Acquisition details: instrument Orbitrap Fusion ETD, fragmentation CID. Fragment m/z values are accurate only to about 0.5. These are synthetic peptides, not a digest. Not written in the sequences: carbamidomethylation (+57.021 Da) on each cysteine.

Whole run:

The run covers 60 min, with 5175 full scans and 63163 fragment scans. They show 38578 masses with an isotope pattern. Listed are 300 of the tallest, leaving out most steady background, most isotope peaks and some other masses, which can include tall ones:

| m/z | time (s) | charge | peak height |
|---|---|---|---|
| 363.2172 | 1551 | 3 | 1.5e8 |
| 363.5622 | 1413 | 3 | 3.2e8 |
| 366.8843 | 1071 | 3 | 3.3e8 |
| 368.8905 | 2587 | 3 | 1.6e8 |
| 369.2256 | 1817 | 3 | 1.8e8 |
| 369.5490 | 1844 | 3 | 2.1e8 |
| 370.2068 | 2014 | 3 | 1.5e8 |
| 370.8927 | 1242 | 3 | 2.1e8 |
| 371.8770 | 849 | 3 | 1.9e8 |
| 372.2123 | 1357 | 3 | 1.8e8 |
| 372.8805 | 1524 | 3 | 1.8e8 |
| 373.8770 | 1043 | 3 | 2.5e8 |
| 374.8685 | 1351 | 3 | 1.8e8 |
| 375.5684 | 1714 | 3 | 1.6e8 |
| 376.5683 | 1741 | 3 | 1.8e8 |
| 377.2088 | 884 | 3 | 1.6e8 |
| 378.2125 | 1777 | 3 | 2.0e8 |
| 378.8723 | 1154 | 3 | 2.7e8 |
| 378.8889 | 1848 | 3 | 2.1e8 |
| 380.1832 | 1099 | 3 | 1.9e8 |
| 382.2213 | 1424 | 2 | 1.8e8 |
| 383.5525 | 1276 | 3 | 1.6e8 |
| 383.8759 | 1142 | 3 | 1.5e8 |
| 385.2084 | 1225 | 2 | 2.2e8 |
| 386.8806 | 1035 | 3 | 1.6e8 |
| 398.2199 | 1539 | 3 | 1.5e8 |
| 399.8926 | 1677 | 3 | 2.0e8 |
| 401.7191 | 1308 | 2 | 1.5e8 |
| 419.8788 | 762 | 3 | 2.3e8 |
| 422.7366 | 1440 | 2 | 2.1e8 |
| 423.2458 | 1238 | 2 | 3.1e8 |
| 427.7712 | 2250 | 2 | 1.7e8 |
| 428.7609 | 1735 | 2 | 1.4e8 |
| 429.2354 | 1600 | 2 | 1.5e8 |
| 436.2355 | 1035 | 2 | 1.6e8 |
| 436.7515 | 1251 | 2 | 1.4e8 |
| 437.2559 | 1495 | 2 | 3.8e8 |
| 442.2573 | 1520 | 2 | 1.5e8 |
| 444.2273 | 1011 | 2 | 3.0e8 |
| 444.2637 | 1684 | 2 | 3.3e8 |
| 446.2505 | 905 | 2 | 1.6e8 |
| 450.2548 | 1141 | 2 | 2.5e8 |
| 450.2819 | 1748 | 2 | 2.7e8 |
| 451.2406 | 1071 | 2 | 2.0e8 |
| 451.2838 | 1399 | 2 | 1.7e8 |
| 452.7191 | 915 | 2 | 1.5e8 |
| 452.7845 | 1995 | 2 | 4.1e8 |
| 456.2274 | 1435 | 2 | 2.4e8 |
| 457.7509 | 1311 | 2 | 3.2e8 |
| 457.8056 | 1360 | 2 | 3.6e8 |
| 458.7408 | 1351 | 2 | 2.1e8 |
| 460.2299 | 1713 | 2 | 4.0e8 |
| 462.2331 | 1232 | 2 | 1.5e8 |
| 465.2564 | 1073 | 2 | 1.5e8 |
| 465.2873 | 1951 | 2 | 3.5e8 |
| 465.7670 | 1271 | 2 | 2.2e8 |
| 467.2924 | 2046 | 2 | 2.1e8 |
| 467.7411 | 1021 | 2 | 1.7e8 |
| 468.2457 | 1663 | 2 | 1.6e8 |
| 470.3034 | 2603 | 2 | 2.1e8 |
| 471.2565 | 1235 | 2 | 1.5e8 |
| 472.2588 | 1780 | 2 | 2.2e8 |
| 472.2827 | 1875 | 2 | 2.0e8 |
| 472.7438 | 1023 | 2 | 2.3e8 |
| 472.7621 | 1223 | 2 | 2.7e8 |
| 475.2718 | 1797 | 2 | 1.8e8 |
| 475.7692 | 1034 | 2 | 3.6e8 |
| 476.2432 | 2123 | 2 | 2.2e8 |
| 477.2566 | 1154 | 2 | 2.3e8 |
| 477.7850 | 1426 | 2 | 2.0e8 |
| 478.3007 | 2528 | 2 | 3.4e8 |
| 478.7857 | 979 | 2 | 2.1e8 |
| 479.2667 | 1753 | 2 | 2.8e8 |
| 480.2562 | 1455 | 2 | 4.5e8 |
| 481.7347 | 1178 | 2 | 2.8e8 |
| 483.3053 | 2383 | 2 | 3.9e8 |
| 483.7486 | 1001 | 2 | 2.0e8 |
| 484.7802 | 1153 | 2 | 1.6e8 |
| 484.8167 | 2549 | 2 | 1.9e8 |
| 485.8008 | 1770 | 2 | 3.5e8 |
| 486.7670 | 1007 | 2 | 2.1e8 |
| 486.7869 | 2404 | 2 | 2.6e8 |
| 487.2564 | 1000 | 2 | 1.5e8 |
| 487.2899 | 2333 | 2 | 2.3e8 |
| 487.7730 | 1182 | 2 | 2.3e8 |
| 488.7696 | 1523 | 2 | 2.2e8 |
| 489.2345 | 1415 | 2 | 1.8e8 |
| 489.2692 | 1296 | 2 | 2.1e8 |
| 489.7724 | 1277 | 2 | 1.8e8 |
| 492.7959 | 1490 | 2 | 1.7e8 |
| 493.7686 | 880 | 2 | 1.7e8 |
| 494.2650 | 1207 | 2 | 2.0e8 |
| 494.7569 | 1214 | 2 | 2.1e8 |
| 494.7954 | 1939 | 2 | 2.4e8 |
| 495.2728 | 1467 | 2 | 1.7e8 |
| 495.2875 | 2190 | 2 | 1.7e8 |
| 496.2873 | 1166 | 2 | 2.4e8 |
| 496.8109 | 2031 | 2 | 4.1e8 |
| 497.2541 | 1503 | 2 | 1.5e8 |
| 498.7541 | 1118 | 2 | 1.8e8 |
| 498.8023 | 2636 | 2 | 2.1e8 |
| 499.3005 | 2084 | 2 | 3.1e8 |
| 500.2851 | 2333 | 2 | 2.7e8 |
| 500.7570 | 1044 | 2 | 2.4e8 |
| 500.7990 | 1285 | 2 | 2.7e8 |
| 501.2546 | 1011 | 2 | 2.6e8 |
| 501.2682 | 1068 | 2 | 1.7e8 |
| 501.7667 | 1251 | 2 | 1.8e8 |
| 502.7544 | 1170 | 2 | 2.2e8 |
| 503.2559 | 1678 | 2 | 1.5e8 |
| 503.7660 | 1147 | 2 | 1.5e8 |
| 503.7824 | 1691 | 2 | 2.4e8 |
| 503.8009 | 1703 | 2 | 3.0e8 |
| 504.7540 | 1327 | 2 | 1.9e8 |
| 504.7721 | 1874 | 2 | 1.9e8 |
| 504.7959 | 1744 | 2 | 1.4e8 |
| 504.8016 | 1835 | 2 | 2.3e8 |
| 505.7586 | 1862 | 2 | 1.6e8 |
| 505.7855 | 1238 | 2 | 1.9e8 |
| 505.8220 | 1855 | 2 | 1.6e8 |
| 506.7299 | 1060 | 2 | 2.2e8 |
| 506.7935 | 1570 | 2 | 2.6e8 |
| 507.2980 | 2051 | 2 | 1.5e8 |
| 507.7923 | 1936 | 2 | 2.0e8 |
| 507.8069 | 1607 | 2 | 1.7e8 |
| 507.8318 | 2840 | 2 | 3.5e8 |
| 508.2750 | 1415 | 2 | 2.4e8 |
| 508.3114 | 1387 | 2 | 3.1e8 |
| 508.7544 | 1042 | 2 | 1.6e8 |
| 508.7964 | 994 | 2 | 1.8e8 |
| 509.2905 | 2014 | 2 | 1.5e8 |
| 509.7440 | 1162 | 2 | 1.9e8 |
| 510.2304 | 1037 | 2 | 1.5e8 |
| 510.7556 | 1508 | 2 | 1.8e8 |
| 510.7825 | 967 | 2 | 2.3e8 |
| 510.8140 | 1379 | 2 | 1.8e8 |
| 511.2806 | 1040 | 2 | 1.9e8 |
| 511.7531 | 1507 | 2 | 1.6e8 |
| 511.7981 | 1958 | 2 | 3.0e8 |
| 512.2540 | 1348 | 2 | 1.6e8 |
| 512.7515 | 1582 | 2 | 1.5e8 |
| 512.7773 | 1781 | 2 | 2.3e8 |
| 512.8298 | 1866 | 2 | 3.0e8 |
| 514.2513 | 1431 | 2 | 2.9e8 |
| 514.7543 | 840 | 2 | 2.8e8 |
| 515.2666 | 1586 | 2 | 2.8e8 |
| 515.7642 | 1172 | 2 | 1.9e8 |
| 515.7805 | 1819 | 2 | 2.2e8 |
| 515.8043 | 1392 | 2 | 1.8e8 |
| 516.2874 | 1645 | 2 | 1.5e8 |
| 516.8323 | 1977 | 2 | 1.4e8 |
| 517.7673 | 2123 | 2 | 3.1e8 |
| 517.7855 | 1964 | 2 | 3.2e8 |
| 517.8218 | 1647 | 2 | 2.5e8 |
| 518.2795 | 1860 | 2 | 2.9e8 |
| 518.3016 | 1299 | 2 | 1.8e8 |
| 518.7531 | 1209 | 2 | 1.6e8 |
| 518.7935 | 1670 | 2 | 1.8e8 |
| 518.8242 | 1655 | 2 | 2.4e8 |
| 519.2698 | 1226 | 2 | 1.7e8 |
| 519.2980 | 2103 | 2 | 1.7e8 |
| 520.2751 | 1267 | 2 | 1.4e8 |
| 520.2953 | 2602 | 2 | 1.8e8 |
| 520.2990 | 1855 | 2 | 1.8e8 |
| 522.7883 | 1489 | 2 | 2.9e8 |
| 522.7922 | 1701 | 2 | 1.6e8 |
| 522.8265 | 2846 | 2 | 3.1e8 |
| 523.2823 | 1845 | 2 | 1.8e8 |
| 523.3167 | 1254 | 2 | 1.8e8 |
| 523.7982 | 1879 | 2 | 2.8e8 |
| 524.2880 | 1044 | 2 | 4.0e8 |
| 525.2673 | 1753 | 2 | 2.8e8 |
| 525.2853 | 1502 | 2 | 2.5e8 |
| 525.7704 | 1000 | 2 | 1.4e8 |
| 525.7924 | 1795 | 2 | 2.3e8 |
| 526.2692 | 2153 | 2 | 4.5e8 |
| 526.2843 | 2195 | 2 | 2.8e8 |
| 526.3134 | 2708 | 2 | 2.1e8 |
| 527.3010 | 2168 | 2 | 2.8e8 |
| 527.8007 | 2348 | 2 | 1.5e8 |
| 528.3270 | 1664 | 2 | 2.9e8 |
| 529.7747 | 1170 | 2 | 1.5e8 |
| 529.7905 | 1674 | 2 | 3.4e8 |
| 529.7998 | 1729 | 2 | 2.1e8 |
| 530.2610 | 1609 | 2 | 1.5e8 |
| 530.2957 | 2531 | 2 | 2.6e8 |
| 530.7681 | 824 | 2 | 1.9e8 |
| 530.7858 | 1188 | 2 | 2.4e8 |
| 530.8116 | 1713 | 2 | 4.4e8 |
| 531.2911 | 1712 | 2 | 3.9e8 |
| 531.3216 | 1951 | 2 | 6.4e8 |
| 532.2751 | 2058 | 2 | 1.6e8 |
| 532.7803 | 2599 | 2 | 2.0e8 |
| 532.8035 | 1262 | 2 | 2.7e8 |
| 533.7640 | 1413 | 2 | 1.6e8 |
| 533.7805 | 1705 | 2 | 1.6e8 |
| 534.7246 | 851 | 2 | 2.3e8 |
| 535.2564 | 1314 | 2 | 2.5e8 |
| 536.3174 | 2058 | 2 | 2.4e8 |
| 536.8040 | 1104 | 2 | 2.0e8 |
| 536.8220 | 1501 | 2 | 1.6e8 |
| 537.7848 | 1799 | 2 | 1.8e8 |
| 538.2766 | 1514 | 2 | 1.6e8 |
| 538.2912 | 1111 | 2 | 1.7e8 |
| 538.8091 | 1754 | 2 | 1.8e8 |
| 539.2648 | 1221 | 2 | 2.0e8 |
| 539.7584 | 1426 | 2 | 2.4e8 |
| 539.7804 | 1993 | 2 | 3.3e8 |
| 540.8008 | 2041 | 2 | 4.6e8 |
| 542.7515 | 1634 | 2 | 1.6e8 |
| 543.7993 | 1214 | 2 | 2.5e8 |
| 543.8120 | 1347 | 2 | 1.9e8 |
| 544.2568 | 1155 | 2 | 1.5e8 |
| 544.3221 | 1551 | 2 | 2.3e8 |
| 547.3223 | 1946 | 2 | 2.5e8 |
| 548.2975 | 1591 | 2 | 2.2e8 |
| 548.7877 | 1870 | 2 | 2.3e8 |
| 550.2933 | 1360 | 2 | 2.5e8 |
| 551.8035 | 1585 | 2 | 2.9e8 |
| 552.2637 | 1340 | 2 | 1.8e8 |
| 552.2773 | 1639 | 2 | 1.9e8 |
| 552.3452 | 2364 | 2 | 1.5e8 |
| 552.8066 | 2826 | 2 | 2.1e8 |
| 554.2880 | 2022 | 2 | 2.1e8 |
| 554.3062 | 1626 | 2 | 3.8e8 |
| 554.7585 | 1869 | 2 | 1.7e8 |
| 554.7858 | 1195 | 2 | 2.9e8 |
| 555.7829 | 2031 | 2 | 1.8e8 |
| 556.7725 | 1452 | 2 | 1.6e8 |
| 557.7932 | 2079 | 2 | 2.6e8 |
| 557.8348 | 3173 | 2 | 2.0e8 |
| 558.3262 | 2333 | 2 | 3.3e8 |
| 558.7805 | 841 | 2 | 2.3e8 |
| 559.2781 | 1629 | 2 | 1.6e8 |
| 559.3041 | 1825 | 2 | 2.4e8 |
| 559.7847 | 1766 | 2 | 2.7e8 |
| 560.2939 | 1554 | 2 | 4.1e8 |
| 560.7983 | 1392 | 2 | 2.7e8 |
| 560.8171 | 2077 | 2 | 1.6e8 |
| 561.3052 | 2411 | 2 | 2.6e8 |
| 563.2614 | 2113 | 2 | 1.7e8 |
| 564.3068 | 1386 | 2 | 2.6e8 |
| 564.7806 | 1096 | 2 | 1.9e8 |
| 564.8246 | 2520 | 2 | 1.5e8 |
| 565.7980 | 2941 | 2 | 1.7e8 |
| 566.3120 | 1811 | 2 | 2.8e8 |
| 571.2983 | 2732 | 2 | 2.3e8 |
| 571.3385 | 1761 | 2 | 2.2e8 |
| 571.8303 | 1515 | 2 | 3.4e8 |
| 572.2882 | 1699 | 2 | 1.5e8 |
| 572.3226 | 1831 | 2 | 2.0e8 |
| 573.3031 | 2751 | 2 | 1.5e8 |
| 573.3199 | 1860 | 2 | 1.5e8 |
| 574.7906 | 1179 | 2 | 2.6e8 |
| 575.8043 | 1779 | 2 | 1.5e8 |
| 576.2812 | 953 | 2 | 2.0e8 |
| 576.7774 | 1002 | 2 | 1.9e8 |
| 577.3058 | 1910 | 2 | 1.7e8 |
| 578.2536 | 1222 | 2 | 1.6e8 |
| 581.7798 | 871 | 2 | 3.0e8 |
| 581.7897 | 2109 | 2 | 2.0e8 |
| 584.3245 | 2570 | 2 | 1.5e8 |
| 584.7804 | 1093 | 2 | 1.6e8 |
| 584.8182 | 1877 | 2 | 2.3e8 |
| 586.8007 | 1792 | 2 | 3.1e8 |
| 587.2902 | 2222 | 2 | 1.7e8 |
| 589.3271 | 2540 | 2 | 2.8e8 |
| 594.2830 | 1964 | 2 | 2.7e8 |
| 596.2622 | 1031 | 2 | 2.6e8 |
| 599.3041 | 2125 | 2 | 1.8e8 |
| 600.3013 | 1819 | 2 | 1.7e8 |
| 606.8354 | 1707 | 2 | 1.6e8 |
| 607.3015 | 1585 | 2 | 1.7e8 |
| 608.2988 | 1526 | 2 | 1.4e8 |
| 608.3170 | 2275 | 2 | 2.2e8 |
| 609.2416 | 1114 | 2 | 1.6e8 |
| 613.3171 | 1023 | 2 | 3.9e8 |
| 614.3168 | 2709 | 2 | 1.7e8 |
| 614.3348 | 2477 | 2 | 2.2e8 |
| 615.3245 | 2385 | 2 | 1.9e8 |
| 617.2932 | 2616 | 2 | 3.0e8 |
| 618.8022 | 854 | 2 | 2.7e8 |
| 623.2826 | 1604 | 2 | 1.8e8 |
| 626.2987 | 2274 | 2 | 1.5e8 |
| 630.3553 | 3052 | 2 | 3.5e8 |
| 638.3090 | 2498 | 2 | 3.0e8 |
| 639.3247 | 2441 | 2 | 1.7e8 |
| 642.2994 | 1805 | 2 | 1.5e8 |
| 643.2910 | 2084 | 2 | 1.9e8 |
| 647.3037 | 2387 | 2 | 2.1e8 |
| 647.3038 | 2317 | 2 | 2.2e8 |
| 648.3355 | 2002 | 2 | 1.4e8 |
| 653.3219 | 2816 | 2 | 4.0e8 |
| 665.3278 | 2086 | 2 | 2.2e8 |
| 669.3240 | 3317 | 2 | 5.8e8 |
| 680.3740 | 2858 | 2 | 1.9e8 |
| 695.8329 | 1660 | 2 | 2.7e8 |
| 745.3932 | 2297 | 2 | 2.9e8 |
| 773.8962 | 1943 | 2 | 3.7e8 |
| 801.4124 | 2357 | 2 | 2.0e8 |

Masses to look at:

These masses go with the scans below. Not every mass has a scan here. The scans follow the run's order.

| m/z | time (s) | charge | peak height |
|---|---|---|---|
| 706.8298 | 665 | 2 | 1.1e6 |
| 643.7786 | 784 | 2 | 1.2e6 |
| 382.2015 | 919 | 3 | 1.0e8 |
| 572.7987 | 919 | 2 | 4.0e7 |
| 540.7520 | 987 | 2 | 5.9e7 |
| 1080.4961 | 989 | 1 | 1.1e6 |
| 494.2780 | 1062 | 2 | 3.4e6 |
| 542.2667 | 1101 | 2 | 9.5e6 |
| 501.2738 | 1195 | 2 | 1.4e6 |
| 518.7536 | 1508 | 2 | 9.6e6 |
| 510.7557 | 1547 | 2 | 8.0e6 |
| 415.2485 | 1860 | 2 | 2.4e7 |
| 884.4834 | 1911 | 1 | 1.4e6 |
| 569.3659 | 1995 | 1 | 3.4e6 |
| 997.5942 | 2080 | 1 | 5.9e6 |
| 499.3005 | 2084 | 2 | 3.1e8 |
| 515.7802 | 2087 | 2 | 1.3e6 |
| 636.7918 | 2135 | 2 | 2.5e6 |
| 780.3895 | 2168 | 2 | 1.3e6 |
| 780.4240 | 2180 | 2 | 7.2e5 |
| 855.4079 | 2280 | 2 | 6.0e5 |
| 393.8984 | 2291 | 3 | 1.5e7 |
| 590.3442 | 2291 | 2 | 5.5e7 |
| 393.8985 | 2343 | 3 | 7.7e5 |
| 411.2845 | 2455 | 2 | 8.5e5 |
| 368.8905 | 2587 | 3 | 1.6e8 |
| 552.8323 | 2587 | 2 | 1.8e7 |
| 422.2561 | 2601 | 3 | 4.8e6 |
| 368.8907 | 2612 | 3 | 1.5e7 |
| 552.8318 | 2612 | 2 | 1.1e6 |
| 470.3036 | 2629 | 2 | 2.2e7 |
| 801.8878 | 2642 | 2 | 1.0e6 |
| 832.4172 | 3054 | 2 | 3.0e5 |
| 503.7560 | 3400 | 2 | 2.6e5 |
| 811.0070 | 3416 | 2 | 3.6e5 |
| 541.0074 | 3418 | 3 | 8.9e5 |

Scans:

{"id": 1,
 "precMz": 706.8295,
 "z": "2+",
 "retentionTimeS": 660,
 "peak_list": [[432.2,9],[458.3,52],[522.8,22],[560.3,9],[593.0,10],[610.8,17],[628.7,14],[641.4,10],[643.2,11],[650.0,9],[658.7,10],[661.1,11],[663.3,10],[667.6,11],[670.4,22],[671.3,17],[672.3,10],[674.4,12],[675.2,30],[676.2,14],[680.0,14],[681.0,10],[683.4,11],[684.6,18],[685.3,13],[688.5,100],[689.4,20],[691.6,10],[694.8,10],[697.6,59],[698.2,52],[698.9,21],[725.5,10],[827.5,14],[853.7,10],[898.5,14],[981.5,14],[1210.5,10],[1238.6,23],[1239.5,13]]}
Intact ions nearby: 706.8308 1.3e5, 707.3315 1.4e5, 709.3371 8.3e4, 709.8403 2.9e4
Plausible peptides: {"[-17.0265]-QQEEARQQQER": "99%"}
Matched peaks:
432.2 → y3
458.3 → y7^2+
522.8 → y8^2+
560.3 → y4
670.4 → y5-H2O
688.5 → y5
689.4 → y5 isotope
697.6 → p-H2O^2+
725.5 → b6
827.5 → y6-NH3
898.5 → y7-NH3
981.5 → b8
1238.6 → b10
1239.5 → b10 isotope

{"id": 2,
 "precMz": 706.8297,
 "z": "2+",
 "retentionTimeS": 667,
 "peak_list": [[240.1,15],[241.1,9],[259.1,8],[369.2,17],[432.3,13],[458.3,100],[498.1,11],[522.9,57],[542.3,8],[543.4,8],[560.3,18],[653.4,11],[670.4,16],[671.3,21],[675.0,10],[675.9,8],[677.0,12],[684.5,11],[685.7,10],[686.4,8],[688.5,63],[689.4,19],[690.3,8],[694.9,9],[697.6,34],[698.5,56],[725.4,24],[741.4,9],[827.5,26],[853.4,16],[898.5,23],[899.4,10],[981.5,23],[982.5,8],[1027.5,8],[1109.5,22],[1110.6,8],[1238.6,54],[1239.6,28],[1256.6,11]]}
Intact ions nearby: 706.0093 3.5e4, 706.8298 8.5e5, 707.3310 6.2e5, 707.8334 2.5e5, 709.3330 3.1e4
Same precursor as scan 1 and at about the same time. Recurring here: scan 1's b6, b8, b10, y3, y4, y5, y7^2+ and y8^2+.
Plausible peptides: {"[-17.0265]-QQEEARQQQER": "99%"}
Matched peaks:
240.1 → b2
369.2 → b3
432.3 → y3
458.3 → y7^2+
498.1 → b4
522.9 → y8^2+
542.3 → y4-H2O
560.3 → y4
670.4 → y5-H2O
671.3 → y5-NH3
688.5 → y5
689.4 → y5 isotope
697.6 → p-H2O^2+
725.4 → b6
827.5 → y6-NH3
853.4 → b7
898.5 → y7-NH3
899.4 → y7-NH3 isotope
981.5 → b8
982.5 → b8 isotope
1027.5 → y8-NH3
1109.5 → b9
1110.6 → b9 isotope
1238.6 → b10
1239.6 → b10 isotope

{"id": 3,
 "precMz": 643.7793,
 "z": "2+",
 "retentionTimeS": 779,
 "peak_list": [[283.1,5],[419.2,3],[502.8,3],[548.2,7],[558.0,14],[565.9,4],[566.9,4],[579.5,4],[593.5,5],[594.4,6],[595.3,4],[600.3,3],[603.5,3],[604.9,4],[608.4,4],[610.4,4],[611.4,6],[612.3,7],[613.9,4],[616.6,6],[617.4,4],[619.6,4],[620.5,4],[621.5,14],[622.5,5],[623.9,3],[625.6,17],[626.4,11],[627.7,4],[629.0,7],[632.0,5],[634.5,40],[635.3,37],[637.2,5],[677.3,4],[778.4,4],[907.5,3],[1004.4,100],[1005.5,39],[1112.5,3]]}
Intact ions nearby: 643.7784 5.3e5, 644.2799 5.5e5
Plausible peptides: {"GPQPETEEEDR": "99%"}
Matched peaks:
283.1 → b3
419.2 → y3
502.8 → y8^2+
548.2 → y4
558.0 → y9-H2O^2+
566.9 → y9^2+
610.4 → b6
634.5 → p-H2O^2+
677.3 → y5
778.4 → y6
907.5 → y7
1004.4 → y8
1005.5 → y8 isotope
1112.5 → b10

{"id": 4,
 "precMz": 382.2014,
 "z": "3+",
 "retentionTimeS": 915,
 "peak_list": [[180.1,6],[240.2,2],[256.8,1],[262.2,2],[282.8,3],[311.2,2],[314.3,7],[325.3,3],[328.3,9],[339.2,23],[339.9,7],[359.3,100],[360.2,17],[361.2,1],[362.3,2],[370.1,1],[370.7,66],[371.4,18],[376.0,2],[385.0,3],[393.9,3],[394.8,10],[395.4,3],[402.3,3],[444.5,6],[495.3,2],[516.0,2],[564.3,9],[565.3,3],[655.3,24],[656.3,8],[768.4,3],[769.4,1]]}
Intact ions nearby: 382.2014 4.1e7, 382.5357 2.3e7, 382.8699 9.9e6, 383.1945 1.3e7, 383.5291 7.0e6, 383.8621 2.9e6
Plausible peptides: {"EQVRCIPSR": "99%"}
Matched peaks:
180.1 → y3^2+
328.3 → b5-H2O^2+
339.2 → b3-H2O or y8^3+
359.3 → y3
360.2 → y3 isotope
393.9 → b6^2+
394.8 → y6^2+
444.5 → y7^2+
655.3 → b5-H2O
656.3 → b5-H2O isotope
768.4 → b6-H2O

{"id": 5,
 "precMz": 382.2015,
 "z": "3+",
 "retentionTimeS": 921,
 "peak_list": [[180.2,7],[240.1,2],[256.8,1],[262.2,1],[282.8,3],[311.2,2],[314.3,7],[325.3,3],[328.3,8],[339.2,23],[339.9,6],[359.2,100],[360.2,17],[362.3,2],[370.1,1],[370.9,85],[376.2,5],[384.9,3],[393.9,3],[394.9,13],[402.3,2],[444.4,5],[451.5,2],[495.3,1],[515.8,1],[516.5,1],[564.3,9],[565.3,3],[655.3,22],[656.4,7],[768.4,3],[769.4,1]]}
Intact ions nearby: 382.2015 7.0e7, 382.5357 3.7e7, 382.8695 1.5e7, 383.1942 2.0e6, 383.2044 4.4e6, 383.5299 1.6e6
Same precursor as scan 4 and at about the same time. Shared peaks include that scan's b6^2+, y3, y3^2+, y6^2+ and y7^2+.
Plausible peptides: {"EQVRCIPSR": "99%"}
Matched peaks:
180.2 → y3^2+
328.3 → b5-H2O^2+
339.2 → b3-H2O or y8^3+
359.2 → y3
360.2 → y3 isotope
384.9 → b6-H2O^2+
393.9 → b6^2+
394.9 → y6^2+
444.4 → y7^2+
655.3 → b5-H2O
656.4 → b5-H2O isotope
768.4 → b6-H2O

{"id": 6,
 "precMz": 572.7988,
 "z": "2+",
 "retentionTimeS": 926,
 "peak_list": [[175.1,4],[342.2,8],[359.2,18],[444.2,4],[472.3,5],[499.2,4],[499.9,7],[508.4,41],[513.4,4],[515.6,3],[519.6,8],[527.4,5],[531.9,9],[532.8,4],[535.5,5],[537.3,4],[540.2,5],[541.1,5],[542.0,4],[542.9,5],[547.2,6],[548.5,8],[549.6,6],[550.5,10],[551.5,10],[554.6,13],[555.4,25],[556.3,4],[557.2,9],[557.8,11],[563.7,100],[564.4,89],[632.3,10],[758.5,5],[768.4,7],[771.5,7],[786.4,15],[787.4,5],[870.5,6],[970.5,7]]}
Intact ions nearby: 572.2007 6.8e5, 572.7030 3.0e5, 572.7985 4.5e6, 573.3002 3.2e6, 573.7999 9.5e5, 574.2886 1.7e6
Plausible peptides: {"EQVRCIPSR": "99%"}
Matched peaks:
175.1 → y1
342.2 → y3-NH3
359.2 → y3
444.2 → y7^2+
472.3 → y4
508.4 → y8^2+
513.4 → b4
563.7 → p-H2O^2+
632.3 → y5
758.5 → a6
768.4 → b6-H2O
771.5 → y6-NH3
786.4 → b6
787.4 → b6 isotope
870.5 → y7-NH3
970.5 → b8

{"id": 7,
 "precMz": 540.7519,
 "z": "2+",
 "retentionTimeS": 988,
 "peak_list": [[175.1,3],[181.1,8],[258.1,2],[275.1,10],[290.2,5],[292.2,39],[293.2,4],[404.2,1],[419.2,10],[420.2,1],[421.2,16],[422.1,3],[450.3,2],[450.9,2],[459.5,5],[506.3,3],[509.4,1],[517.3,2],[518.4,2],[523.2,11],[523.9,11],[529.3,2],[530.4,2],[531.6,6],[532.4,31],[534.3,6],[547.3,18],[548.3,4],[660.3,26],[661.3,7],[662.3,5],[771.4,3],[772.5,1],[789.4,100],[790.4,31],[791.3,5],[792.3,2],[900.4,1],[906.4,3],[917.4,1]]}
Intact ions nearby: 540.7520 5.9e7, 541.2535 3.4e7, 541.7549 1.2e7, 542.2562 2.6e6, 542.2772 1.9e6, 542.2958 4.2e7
Plausible peptides: {"YQEIQEDR": "99%"}
Matched peaks:
175.1 → y1
275.1 → b2-NH3
290.2 → y2
292.2 → b2
419.2 → y3
420.2 → y3 isotope
421.2 → b3
422.1 → b3 isotope
450.3 → y7-H2O^2+
459.5 → y7^2+
506.3 → a4
517.3 → b4-NH3
529.3 → y4-H2O
534.3 → b4
547.3 → y4
548.3 → y4 isotope
660.3 → y5
661.3 → y5 isotope
662.3 → b5
771.4 → y6-H2O
772.5 → y6-H2O isotope
789.4 → y6
790.4 → y6 isotope
791.3 → b6
792.3 → b6 isotope
906.4 → b7

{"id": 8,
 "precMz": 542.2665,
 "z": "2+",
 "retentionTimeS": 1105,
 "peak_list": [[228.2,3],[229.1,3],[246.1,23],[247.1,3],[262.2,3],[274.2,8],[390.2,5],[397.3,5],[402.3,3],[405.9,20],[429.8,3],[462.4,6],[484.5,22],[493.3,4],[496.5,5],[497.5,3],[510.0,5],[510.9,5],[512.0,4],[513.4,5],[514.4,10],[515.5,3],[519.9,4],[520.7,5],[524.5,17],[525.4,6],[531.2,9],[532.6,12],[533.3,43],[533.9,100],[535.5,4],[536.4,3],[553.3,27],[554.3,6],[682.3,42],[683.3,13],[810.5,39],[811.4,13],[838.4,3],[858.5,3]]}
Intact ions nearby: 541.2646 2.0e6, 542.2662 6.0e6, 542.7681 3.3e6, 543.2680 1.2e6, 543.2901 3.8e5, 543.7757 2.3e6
Plausible peptides: {"CLKEYQSR": "99%"}
Matched peaks:
246.1 → a2
262.2 → y2
274.2 → b2
390.2 → y3
402.3 → b3
405.9 → y6^2+
462.4 → y7^2+
513.4 → b4-H2O
514.4 → b4-NH3
515.5 → b4-NH3 isotope
531.2 → b4
533.3 → p-H2O^2+
553.3 → y4
554.3 → y4 isotope
682.3 → y5
683.3 → y5 isotope
810.5 → y6
811.4 → y6 isotope

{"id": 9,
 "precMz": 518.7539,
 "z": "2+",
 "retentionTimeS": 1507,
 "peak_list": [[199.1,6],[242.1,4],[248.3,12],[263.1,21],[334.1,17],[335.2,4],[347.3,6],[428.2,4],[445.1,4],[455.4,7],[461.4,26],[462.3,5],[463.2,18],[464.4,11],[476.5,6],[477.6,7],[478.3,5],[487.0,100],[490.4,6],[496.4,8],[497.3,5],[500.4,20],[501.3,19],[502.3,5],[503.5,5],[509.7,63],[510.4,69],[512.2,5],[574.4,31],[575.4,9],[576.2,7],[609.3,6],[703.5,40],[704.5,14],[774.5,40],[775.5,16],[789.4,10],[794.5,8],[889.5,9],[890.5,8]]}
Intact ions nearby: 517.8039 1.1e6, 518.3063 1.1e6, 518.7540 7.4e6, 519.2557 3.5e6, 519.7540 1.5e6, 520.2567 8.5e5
Plausible peptides: {"M[+15.9949]DAELNVTK": "99%"}
Matched peaks:
248.3 → y2
263.1 → b2
334.1 → b3
347.3 → y3
445.1 → b4-H2O
461.4 → y4
462.3 → y4 isotope
463.2 → b4
509.7 → p-H2O^2+
574.4 → y5
575.4 → y5 isotope
576.2 → b5
703.5 → y6
704.5 → y6 isotope
774.5 → y7
775.5 → y7 isotope
789.4 → b7
889.5 → y8
890.5 → b8

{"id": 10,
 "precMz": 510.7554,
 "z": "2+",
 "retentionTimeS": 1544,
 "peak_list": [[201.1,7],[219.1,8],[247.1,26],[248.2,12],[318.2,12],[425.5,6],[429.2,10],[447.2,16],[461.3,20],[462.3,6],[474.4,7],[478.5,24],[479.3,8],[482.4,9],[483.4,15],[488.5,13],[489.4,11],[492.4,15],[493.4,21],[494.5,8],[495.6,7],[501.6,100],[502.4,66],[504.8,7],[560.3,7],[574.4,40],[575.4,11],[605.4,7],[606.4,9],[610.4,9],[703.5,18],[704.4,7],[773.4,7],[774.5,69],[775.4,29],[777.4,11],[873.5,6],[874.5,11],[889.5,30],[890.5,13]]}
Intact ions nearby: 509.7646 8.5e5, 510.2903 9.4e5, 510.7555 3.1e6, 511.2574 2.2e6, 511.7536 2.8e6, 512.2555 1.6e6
Against scan 9, this peptide measures about 16.00 Da lighter. The peaks in common include scan 9's y2, y4, y5, y6, y7 and y8. Shifted by that mass: scan 9's b2 to 247.1, b3 to 318.2, b4 to 447.2, b5 to 560.3, b7 to 773.4.
Plausible peptides: {"MDAELNVTK": "99%"}
Matched peaks:
219.1 → a2
247.1 → b2
248.2 → y2
318.2 → b3
429.2 → b4-H2O
447.2 → b4
461.3 → y4
462.3 → y4 isotope
501.6 → p-H2O^2+
560.3 → b5
574.4 → y5
575.4 → y5 isotope
703.5 → y6
704.4 → y6 isotope
773.4 → b7
774.5 → y7
775.4 → y7 isotope
874.5 → b8
889.5 → y8
890.5 → y8 isotope

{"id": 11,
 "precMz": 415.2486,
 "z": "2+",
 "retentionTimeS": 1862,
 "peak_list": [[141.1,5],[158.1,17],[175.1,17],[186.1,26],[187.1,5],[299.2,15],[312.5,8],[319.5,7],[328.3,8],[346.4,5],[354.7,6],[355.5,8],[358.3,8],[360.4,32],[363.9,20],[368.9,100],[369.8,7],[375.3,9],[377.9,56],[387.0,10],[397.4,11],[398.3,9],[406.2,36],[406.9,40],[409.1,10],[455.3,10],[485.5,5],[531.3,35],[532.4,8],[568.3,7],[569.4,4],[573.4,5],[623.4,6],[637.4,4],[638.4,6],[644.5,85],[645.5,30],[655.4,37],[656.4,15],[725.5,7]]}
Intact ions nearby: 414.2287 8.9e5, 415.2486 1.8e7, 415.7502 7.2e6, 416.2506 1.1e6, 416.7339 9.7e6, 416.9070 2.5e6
Plausible peptides: {"NALRLSVG": "99%"}
Matched peaks:
158.1 → a2
175.1 → y2
186.1 → b2
299.2 → b3
358.3 → y7^2+
375.3 → y4
377.9 → b7^2+
406.2 → p-H2O^2+
455.3 → b4
531.3 → y5
532.4 → y5 isotope
568.3 → b5
637.4 → b6-H2O
638.4 → b6-NH3
644.5 → y6
645.5 → y6 isotope
655.4 → b6
656.4 → b6 isotope

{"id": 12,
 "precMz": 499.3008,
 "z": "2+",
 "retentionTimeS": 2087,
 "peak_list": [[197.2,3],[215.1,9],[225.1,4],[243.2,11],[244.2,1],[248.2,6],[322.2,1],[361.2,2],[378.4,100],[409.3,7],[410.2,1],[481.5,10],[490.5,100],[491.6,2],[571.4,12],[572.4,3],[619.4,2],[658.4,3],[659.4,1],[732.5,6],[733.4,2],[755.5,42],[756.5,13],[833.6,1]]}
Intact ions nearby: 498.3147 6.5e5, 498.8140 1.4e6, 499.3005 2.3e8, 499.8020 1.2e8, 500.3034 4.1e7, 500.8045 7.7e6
Plausible peptides: {"ELPSPLITK": "99%"}
Matched peaks:
215.1 → a2
225.1 → b2-H2O
243.2 → b2
248.2 → y2
322.2 → b3-H2O
361.2 → y3
378.4 → y7^2+
409.3 → b4-H2O
490.5 → p-H2O^2+
571.4 → y5
572.4 → y5 isotope
619.4 → b6-H2O
658.4 → y6
659.4 → y6 isotope
732.5 → b7-H2O
733.4 → b7-H2O isotope
755.5 → y7
756.5 → y7 isotope
833.6 → b8-H2O

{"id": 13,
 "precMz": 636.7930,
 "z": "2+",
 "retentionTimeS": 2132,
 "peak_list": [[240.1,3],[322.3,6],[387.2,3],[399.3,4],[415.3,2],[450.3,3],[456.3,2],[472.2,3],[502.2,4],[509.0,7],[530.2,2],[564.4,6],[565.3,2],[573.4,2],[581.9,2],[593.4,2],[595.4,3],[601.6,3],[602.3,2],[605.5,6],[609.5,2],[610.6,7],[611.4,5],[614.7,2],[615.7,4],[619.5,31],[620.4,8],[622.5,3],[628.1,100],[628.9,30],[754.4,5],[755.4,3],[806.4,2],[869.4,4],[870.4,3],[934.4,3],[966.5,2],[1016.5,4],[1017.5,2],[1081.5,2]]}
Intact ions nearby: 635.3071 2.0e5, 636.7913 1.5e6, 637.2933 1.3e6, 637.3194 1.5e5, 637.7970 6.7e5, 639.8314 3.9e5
Plausible peptides: unknown

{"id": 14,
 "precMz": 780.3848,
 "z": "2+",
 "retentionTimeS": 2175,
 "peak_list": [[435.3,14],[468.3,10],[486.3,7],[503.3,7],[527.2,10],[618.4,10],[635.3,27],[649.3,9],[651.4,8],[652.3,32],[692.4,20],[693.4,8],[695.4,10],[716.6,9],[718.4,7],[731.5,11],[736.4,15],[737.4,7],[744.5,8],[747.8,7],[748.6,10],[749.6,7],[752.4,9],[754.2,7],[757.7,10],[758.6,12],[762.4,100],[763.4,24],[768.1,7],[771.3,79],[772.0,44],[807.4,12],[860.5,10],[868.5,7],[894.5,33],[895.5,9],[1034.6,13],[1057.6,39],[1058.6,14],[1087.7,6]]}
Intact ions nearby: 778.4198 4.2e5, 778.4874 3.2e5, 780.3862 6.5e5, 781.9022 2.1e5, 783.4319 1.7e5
Plausible peptides: {"QSSSLYSDPLATYK": "90%"}
Matched peaks:
486.3 → b5-NH3
503.3 → b5
649.3 → b6-NH3
692.4 → y6
693.4 → y6 isotope
716.6 → y13^2+
736.4 → b7-NH3
737.4 → b7-NH3 isotope
771.3 → p-H2O^2+
807.4 → y7
868.5 → b8
894.5 → y8
895.5 → y8 isotope
1057.6 → y9
1058.6 → y9 isotope

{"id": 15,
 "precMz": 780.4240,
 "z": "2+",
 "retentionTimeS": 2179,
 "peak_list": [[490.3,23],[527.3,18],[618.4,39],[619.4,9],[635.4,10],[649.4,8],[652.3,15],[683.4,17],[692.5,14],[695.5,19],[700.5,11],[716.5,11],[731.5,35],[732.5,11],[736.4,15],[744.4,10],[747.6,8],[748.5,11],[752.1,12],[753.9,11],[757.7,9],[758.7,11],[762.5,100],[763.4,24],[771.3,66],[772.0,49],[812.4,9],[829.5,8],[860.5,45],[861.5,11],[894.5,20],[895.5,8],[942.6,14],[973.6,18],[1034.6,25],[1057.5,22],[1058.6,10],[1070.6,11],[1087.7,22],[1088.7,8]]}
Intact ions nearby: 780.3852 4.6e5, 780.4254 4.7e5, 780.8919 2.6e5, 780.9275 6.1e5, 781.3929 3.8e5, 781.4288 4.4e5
Plausible peptides: {"GLSSQNLEIQTTLR": "99%"}
Matched peaks:
490.3 → y4
618.4 → y5
619.4 → y5 isotope
683.4 → b7-NH3
695.5 → y12^2+
700.5 → b7
731.5 → y6
732.5 → y6 isotope
752.1 → y13^2+
771.3 → p-H2O^2+
812.4 → b8-NH3
829.5 → b8
860.5 → y7
861.5 → y7 isotope
942.6 → b9
973.6 → y8
1070.6 → b10
1087.7 → y9
1088.7 → y9 isotope

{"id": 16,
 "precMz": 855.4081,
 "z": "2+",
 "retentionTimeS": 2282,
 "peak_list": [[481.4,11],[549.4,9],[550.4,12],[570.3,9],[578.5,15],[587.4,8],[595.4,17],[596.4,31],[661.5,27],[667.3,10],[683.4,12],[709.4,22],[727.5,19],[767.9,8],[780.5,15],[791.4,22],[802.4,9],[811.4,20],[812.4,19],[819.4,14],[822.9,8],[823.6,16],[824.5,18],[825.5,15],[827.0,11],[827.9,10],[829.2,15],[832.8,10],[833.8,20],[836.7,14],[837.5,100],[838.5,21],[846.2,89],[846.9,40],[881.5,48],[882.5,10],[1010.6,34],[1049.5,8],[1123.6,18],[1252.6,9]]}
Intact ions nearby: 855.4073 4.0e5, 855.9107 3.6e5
Plausible peptides: {"QEAEELEGYCIQLK": "99%"}
Matched peaks:
570.3 → b5-NH3
661.5 → y5
683.4 → b6-NH3
791.4 → y13^2+
811.4 → b7-H2O
824.5 → y6
846.2 → p-H2O^2+
881.5 → y7
882.5 → y7 isotope
1010.6 → y8
1049.5 → b9
1123.6 → y9
1252.6 → y10

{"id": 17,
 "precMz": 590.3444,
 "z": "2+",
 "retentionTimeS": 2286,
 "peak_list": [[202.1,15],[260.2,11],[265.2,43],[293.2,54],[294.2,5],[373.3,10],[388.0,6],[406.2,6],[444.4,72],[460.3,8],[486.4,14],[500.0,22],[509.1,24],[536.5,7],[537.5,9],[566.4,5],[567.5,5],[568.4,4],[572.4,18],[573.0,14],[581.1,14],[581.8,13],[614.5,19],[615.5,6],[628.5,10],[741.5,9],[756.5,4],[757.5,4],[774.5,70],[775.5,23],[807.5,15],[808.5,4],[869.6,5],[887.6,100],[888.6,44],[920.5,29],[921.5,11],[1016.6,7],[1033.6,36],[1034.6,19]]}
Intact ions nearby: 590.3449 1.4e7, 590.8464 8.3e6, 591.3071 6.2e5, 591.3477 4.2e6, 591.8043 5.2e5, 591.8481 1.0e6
Plausible peptides: {"YEICKLLLK": "99%"}
Matched peaks:
260.2 → y2
265.2 → a2
293.2 → b2
373.3 → y3
388.0 → y6^2+
406.2 → b3
444.4 → y7^2+
486.4 → y4
500.0 → y8-H2O^2+
509.1 → y8^2+
566.4 → b4
614.5 → y5
615.5 → y5 isotope
756.5 → y6-H2O
757.5 → y6-NH3
774.5 → y6
775.5 → y6 isotope
807.5 → b6
808.5 → b6 isotope
869.6 → y7-H2O
887.6 → y7
888.6 → y7 isotope
920.5 → b7
921.5 → b7 isotope
1033.6 → b8
1034.6 → b8 isotope

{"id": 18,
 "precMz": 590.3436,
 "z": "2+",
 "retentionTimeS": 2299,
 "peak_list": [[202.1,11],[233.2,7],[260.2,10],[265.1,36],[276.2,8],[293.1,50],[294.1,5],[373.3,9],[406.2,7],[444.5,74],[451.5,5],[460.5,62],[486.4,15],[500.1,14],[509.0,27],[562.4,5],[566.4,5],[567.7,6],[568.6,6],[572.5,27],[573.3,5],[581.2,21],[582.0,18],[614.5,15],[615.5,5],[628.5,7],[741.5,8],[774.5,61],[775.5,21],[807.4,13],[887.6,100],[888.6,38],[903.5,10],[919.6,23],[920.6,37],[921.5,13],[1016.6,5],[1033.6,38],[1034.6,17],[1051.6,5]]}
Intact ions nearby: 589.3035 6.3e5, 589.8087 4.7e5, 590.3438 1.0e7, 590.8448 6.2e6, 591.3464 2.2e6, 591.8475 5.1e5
The same precursor as scan 17 and at about the same time. The peaks in common include scan 17's y2, y3, y4, y5, y6, y7, y7^2+ and y8^2+.
Plausible peptides: {"YEICKLLLK": "99%"}
Matched peaks:
260.2 → y2
265.1 → a2
276.2 → b2-NH3
293.1 → b2
373.3 → y3
406.2 → b3
444.5 → y7^2+
486.4 → y4
500.1 → y8-H2O^2+
509.0 → y8^2+
566.4 → b4
581.2 → p-H2O^2+
614.5 → y5
615.5 → y5 isotope
774.5 → y6
775.5 → y6 isotope
807.4 → b6
887.6 → y7
888.6 → y7 isotope
903.5 → b7-NH3
920.6 → b7
921.5 → b7 isotope
1033.6 → b8
1034.6 → b8 isotope

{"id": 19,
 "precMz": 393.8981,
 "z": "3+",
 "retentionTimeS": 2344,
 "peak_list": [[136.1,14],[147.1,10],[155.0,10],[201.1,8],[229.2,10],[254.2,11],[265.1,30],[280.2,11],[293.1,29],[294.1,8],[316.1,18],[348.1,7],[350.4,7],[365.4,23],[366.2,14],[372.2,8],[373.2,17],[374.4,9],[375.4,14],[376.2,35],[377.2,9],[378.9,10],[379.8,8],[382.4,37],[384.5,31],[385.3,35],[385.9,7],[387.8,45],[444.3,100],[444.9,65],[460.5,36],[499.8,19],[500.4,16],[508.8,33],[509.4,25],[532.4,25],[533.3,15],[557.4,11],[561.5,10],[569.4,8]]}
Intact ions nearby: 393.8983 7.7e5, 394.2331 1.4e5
The same neutral mass as scan 18, in a different charge state. The peaks in common include that scan's b2, y3, y7^2+ and y8^2+.
Plausible peptides: {"YEICKLLLK": "99%"}
Matched peaks:
136.1 → imm Y
147.1 → y1
265.1 → a2
293.1 → b2
348.1 → b5^2+
373.2 → y3
387.8 → y6^2+
444.3 → y7^2+
460.5 → b7^2+
508.8 → y8^2+

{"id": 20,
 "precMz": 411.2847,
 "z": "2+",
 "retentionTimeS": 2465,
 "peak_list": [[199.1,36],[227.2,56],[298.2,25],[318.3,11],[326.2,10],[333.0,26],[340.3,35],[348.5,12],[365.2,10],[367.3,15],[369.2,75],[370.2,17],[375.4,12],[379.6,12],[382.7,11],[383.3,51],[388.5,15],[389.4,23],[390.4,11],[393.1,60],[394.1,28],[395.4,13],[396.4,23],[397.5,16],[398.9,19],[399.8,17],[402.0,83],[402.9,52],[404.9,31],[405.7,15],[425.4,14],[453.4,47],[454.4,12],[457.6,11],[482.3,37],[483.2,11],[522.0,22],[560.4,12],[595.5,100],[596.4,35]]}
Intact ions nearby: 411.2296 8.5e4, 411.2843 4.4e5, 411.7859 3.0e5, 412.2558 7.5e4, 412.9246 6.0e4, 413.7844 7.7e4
Plausible peptides: {"LLLLPPR": "85%"}
Matched peaks:
199.1 → a2
227.2 → b2
298.2 → y5^2+
340.3 → b3
369.2 → y3
370.2 → y3 isotope
402.0 → p-H2O^2+
453.4 → b4
454.4 → b4 isotope
482.3 → y4
483.2 → y4 isotope
595.5 → y5
596.4 → y5 isotope

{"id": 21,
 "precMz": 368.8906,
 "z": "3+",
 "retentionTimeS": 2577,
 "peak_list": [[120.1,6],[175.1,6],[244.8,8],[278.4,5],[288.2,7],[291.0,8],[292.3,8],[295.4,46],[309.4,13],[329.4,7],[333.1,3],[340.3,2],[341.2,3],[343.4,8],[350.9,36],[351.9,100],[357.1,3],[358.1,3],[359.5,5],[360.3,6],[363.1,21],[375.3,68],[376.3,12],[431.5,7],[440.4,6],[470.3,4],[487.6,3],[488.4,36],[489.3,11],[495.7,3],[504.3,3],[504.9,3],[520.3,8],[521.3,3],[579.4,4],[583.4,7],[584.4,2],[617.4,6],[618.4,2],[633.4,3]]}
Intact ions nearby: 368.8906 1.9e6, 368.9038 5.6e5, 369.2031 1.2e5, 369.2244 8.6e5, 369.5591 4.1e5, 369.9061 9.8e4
Plausible peptides: {"PKFPFLSIR": "99%"}
Matched peaks:
120.1 → imm F
175.1 → y1
244.8 → y4^2+
288.2 → y2
309.4 → b5^2+ or y5-H2O^2+
363.1 → p-H2O^3+
375.3 → y3
376.3 → y3 isotope
440.4 → y7^2+
470.3 → b4
488.4 → y4
489.3 → y4 isotope
504.3 → y8^2+
617.4 → b5

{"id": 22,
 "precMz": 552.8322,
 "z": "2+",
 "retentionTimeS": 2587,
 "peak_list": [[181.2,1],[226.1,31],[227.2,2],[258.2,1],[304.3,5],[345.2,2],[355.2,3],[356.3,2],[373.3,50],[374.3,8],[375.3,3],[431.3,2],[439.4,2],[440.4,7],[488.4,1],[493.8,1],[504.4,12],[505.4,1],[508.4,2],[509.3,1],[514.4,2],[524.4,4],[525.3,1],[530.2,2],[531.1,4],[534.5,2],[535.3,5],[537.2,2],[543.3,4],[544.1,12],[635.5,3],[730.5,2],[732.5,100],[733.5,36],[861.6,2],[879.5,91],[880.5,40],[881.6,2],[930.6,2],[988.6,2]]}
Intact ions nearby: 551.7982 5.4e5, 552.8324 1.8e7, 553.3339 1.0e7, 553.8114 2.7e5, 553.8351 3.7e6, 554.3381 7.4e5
The same neutral mass as scan 21, in a different charge state and at about the same time. Recurring here: scan 21's y3, y7^2+ and y8^2+.
Plausible peptides: {"PKFPFLSIR": "99%"}
Matched peaks:
226.1 → b2
345.2 → a3
355.2 → b3-H2O
373.3 → b3
374.3 → b3 isotope
375.3 → y3
440.4 → y7^2+
504.4 → y8^2+
544.1 → p-H2O^2+
635.5 → y5
730.5 → b6
732.5 → y6
733.5 → y6 isotope
879.5 → y7
880.5 → y7 isotope
930.6 → b8

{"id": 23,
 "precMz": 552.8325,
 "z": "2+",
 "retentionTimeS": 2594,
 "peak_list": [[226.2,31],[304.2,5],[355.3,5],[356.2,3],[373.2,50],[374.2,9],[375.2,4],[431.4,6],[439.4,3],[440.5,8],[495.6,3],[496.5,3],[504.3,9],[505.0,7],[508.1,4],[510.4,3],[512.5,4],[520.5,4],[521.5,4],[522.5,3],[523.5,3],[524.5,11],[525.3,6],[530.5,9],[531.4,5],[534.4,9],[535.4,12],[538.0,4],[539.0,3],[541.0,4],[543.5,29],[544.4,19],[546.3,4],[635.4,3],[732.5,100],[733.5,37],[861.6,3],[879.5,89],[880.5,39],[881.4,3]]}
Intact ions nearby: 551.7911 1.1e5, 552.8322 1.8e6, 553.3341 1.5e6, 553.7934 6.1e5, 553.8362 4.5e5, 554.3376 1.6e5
Same precursor as scan 22 and at about the same time. Recurring here: that scan's b2, b3, y5, y6, y7, y7^2+ and y8^2+.
Plausible peptides: {"PKFPFLSIR": "99%"}
Matched peaks:
226.2 → b2
355.3 → b3-H2O
373.2 → b3
374.2 → b3 isotope
440.5 → y7^2+
504.3 → y8^2+
543.5 → p-H2O^2+
635.4 → y5
732.5 → y6
733.5 → y6 isotope
861.6 → y7-H2O
879.5 → y7
880.5 → y7 isotope

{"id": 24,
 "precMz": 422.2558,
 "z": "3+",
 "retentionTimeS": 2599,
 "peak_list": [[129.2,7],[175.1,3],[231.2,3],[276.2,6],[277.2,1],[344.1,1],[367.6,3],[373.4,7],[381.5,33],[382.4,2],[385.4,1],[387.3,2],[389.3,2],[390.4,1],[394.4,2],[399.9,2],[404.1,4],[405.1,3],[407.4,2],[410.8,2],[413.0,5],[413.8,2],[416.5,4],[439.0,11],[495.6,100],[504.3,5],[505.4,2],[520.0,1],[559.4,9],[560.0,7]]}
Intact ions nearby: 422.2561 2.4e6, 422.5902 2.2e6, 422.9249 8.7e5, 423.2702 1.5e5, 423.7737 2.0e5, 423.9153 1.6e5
Plausible peptides: {"FKIDLGIFRR": "99%"}
Matched peaks:
175.1 → y1
276.2 → b2
381.5 → y6^2+
389.3 → b3
439.0 → y7^2+
495.6 → y8^2+
504.3 → b4
505.4 → b4 isotope
559.4 → y9^2+

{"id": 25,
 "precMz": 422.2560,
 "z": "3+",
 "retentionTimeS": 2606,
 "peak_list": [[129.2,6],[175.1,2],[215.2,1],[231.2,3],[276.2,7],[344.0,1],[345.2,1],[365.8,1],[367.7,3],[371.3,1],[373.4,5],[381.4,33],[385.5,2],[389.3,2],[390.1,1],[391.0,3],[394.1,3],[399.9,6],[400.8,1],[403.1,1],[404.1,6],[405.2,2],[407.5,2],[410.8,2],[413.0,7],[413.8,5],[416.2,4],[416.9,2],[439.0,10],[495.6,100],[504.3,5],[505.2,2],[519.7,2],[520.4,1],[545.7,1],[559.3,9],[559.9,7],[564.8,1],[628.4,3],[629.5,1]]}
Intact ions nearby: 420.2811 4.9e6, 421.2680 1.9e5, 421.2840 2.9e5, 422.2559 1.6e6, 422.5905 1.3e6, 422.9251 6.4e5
Same precursor as scan 24 and at about the same time. Recurring here: that scan's b2, b3, b4, y6^2+, y7^2+, y8^2+ and y9^2+.
Plausible peptides: {"FKIDLGIFRR": "99%"}
Matched peaks:
276.2 → b2
381.4 → y6^2+
389.3 → b3
439.0 → y7^2+
495.6 → y8^2+
504.3 → b4
505.2 → b4 isotope
559.3 → y9^2+

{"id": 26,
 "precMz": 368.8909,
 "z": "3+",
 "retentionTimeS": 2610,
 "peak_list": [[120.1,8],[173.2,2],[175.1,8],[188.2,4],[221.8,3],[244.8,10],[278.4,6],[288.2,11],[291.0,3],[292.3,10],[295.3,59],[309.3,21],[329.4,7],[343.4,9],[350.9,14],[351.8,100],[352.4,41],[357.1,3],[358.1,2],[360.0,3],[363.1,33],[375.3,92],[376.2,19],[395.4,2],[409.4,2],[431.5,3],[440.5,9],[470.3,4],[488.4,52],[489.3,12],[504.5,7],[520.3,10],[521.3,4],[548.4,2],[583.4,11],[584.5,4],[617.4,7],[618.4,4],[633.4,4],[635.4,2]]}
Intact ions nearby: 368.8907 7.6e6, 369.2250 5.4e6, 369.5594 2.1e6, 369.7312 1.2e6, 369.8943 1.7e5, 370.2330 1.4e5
The same neutral mass as scan 23, at another charge and at about the same time. Recurring here: that scan's y5, y7^2+ and y8^2+.
Plausible peptides: {"PKFPFLSIR": "99%"}
Matched peaks:
120.1 → imm F
175.1 → y1
188.2 → y3^2+
244.8 → y4^2+
288.2 → y2
309.3 → b5^2+ or y5-H2O^2+
363.1 → p-H2O^3+
375.3 → y3
376.2 → y3 isotope
409.4 → b7^2+
440.5 → y7^2+
470.3 → b4
488.4 → y4
489.3 → y4 isotope
504.5 → y8^2+
617.4 → b5
635.4 → y5

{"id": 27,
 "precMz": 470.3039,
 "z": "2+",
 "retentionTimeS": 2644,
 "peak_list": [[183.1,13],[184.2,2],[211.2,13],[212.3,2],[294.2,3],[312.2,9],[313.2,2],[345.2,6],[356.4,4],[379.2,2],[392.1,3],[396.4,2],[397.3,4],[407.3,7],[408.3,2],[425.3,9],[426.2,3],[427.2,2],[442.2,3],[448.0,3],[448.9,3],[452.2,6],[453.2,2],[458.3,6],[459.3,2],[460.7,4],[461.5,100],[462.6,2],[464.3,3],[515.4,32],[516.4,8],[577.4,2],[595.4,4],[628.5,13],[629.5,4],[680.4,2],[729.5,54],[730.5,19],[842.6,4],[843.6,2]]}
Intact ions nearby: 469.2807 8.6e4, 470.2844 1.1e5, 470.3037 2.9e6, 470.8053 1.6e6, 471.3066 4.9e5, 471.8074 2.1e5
Plausible peptides: {"PLTLGLGLR": "99%"}
Matched peaks:
183.1 → a2
211.2 → b2
294.2 → b3-H2O
312.2 → b3
345.2 → y3
397.3 → a4
407.3 → b4-H2O
408.3 → b4-H2O isotope
425.3 → b4
426.2 → b4 isotope
458.3 → y4
459.3 → y4 isotope
461.5 → p-H2O^2+
464.3 → b5-H2O
515.4 → y5
516.4 → y5 isotope
577.4 → b6-H2O
595.4 → b6
628.5 → y6
629.5 → y6 isotope
729.5 → y7
730.5 → y7 isotope
842.6 → y8
843.6 → y8 isotope

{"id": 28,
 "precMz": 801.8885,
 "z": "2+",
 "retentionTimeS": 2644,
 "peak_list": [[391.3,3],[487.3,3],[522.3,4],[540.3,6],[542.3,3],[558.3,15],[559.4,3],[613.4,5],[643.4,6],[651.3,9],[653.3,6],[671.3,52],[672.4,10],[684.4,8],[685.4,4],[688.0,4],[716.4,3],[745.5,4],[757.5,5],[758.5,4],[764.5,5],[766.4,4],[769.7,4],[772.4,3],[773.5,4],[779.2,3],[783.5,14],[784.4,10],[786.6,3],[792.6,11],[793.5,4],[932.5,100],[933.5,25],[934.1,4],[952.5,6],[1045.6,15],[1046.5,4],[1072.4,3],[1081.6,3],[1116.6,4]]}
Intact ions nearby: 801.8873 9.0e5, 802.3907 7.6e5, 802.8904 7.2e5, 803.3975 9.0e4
Plausible peptides: {"DLEEALPALEEAM[+15.9949]R": "99%"}
Matched peaks:
487.3 → b4
522.3 → y4
540.3 → b5-H2O
558.3 → b5
559.4 → b5 isotope
643.4 → a6
651.3 → y5
653.3 → b6-H2O
671.3 → b6
672.4 → b6 isotope
688.0 → y12^2+
764.5 → y6
792.6 → p-H2O^2+
932.5 → y8
933.5 → y8 isotope
952.5 → b9
1045.6 → y9
1046.5 → y9 isotope
1081.6 → b10
1116.6 → y10

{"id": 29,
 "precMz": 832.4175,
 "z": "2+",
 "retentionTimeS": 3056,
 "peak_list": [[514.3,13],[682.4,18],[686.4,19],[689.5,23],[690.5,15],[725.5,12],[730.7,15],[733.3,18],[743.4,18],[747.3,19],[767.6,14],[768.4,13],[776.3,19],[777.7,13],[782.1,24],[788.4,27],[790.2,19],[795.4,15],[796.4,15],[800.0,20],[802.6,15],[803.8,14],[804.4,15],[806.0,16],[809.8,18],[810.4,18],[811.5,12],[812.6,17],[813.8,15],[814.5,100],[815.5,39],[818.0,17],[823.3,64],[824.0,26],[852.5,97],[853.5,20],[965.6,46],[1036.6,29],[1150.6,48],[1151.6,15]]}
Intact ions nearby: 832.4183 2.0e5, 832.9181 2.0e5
Plausible peptides: {"TPWENAIYCLAVAR": "99%"}
Matched peaks:
514.3 → b4
682.4 → b6-NH3
689.5 → y6
782.1 → y13^2+
795.4 → b7-NH3
823.3 → p-H2O^2+
852.5 → y7
853.5 → y7 isotope
965.6 → y8
1036.6 → y9
1150.6 → y10
1151.6 → y10 isotope

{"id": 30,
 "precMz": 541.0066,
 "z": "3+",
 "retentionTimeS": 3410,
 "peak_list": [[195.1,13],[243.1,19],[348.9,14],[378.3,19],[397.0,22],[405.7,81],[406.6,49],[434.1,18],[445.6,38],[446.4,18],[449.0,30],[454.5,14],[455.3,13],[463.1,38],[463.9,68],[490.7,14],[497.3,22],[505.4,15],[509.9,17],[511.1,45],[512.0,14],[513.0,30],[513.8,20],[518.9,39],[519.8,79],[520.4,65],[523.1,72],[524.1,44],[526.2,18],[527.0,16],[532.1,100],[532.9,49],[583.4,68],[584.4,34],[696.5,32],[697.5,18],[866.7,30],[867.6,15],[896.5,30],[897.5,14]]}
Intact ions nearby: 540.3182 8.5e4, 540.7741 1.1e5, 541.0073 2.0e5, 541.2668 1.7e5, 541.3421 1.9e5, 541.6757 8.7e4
Plausible peptides: {"ERLNELGLLPLLLK": "90%"}
Matched peaks:
243.1 → y2-NH3
348.9 → y6^2+
378.3 → b6^2+
405.7 → y7^2+
434.1 → y8^2+
454.5 → b8-H2O^2+
463.1 → b8^2+
490.7 → y9^2+
519.8 → b9^2+
583.4 → y5
584.4 → y5 isotope
696.5 → y6
697.5 → y6 isotope
866.7 → y8
867.6 → y8 isotope

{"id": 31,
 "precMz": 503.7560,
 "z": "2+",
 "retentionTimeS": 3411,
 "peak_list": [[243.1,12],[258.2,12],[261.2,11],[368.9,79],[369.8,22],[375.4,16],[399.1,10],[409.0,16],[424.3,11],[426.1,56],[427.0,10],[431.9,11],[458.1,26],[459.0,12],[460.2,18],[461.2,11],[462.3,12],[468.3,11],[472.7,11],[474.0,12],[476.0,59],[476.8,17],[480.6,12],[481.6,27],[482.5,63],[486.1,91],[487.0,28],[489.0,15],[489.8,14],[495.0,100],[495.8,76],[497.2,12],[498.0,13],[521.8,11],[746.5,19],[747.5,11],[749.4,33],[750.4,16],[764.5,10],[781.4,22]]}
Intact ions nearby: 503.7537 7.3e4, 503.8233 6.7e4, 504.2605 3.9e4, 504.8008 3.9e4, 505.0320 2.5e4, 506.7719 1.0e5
Plausible peptides: none found

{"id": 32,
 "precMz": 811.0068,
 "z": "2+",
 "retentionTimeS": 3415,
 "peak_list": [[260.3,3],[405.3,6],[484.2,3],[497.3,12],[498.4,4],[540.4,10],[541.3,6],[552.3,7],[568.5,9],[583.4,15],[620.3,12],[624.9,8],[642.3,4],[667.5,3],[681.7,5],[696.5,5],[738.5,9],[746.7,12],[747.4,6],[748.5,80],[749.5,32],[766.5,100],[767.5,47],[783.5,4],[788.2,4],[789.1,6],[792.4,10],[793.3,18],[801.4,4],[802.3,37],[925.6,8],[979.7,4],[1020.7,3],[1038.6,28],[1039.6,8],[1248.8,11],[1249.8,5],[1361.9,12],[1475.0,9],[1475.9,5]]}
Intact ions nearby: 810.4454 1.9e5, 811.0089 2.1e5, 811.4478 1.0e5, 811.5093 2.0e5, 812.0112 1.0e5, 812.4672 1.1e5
Same neutral mass as scan 30, in a different charge state and at about the same time. The peaks in common include scan 30's y5, y6 and y7^2+.
Plausible peptides: {"ERLNELGLLPLLLK": "99%"}
Matched peaks:
260.3 → y2
405.3 → y7^2+
568.5 → b10^2+
583.4 → y5
624.9 → b11^2+
642.3 → b5
681.7 → b12^2+
696.5 → y6
738.5 → b6-NH3
746.7 → y13^2+
802.3 → p-H2O^2+
925.6 → b8
979.7 → y9
1020.7 → b9-H2O
1038.6 → b9
1039.6 → b9 isotope
1248.8 → b11
1249.8 → b11 isotope
1361.9 → b12
1475.0 → b13
1475.9 → b13 isotope

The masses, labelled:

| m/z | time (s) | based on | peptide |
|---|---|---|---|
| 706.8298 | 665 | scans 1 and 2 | [-17.0265]-QQEEARQQQER |
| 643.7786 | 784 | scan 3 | GPQPETEEEDR |
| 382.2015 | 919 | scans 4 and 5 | EQVRCIPSR |
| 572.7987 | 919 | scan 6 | EQVRCIPSR |
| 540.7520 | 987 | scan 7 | YQEIQEDR |
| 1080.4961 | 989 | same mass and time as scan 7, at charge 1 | YQEIQEDR |
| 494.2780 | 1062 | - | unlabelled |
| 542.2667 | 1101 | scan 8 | CLKEYQSR |
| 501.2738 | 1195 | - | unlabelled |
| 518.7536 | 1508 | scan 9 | M[+15.9949]DAELNVTK |
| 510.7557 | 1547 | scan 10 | MDAELNVTK |
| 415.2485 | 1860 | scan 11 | NALRLSVG |
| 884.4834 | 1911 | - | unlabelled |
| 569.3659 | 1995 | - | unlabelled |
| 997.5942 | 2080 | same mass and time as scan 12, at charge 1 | ELPSPLITK |
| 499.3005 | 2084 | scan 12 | ELPSPLITK |
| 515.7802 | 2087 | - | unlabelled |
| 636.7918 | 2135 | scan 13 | unlabelled |
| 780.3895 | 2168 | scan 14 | QSSSLYSDPLATYK |
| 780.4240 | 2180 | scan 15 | GLSSQNLEIQTTLR |
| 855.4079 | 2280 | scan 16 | QEAEELEGYCIQLK |
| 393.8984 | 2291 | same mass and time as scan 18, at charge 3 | YEICKLLLK |
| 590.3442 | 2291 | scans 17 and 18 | YEICKLLLK |
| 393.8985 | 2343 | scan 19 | YEICKLLLK |
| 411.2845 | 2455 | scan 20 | LLLLPPR |
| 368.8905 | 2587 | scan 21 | PKFPFLSIR |
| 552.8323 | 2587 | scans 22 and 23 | PKFPFLSIR |
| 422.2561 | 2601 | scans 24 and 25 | FKIDLGIFRR |
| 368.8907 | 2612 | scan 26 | PKFPFLSIR |
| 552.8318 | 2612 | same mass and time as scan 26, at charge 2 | PKFPFLSIR |
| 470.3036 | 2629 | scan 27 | PLTLGLGLR |
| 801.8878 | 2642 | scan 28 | DLEEALPALEEAM[+15.9949]R |
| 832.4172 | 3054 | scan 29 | TPWENAIYCLAVAR |
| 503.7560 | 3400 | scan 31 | unlabelled |
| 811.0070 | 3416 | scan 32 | ERLNELGLLPLLLK |
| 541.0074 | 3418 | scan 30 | ERLNELGLLPLLLK |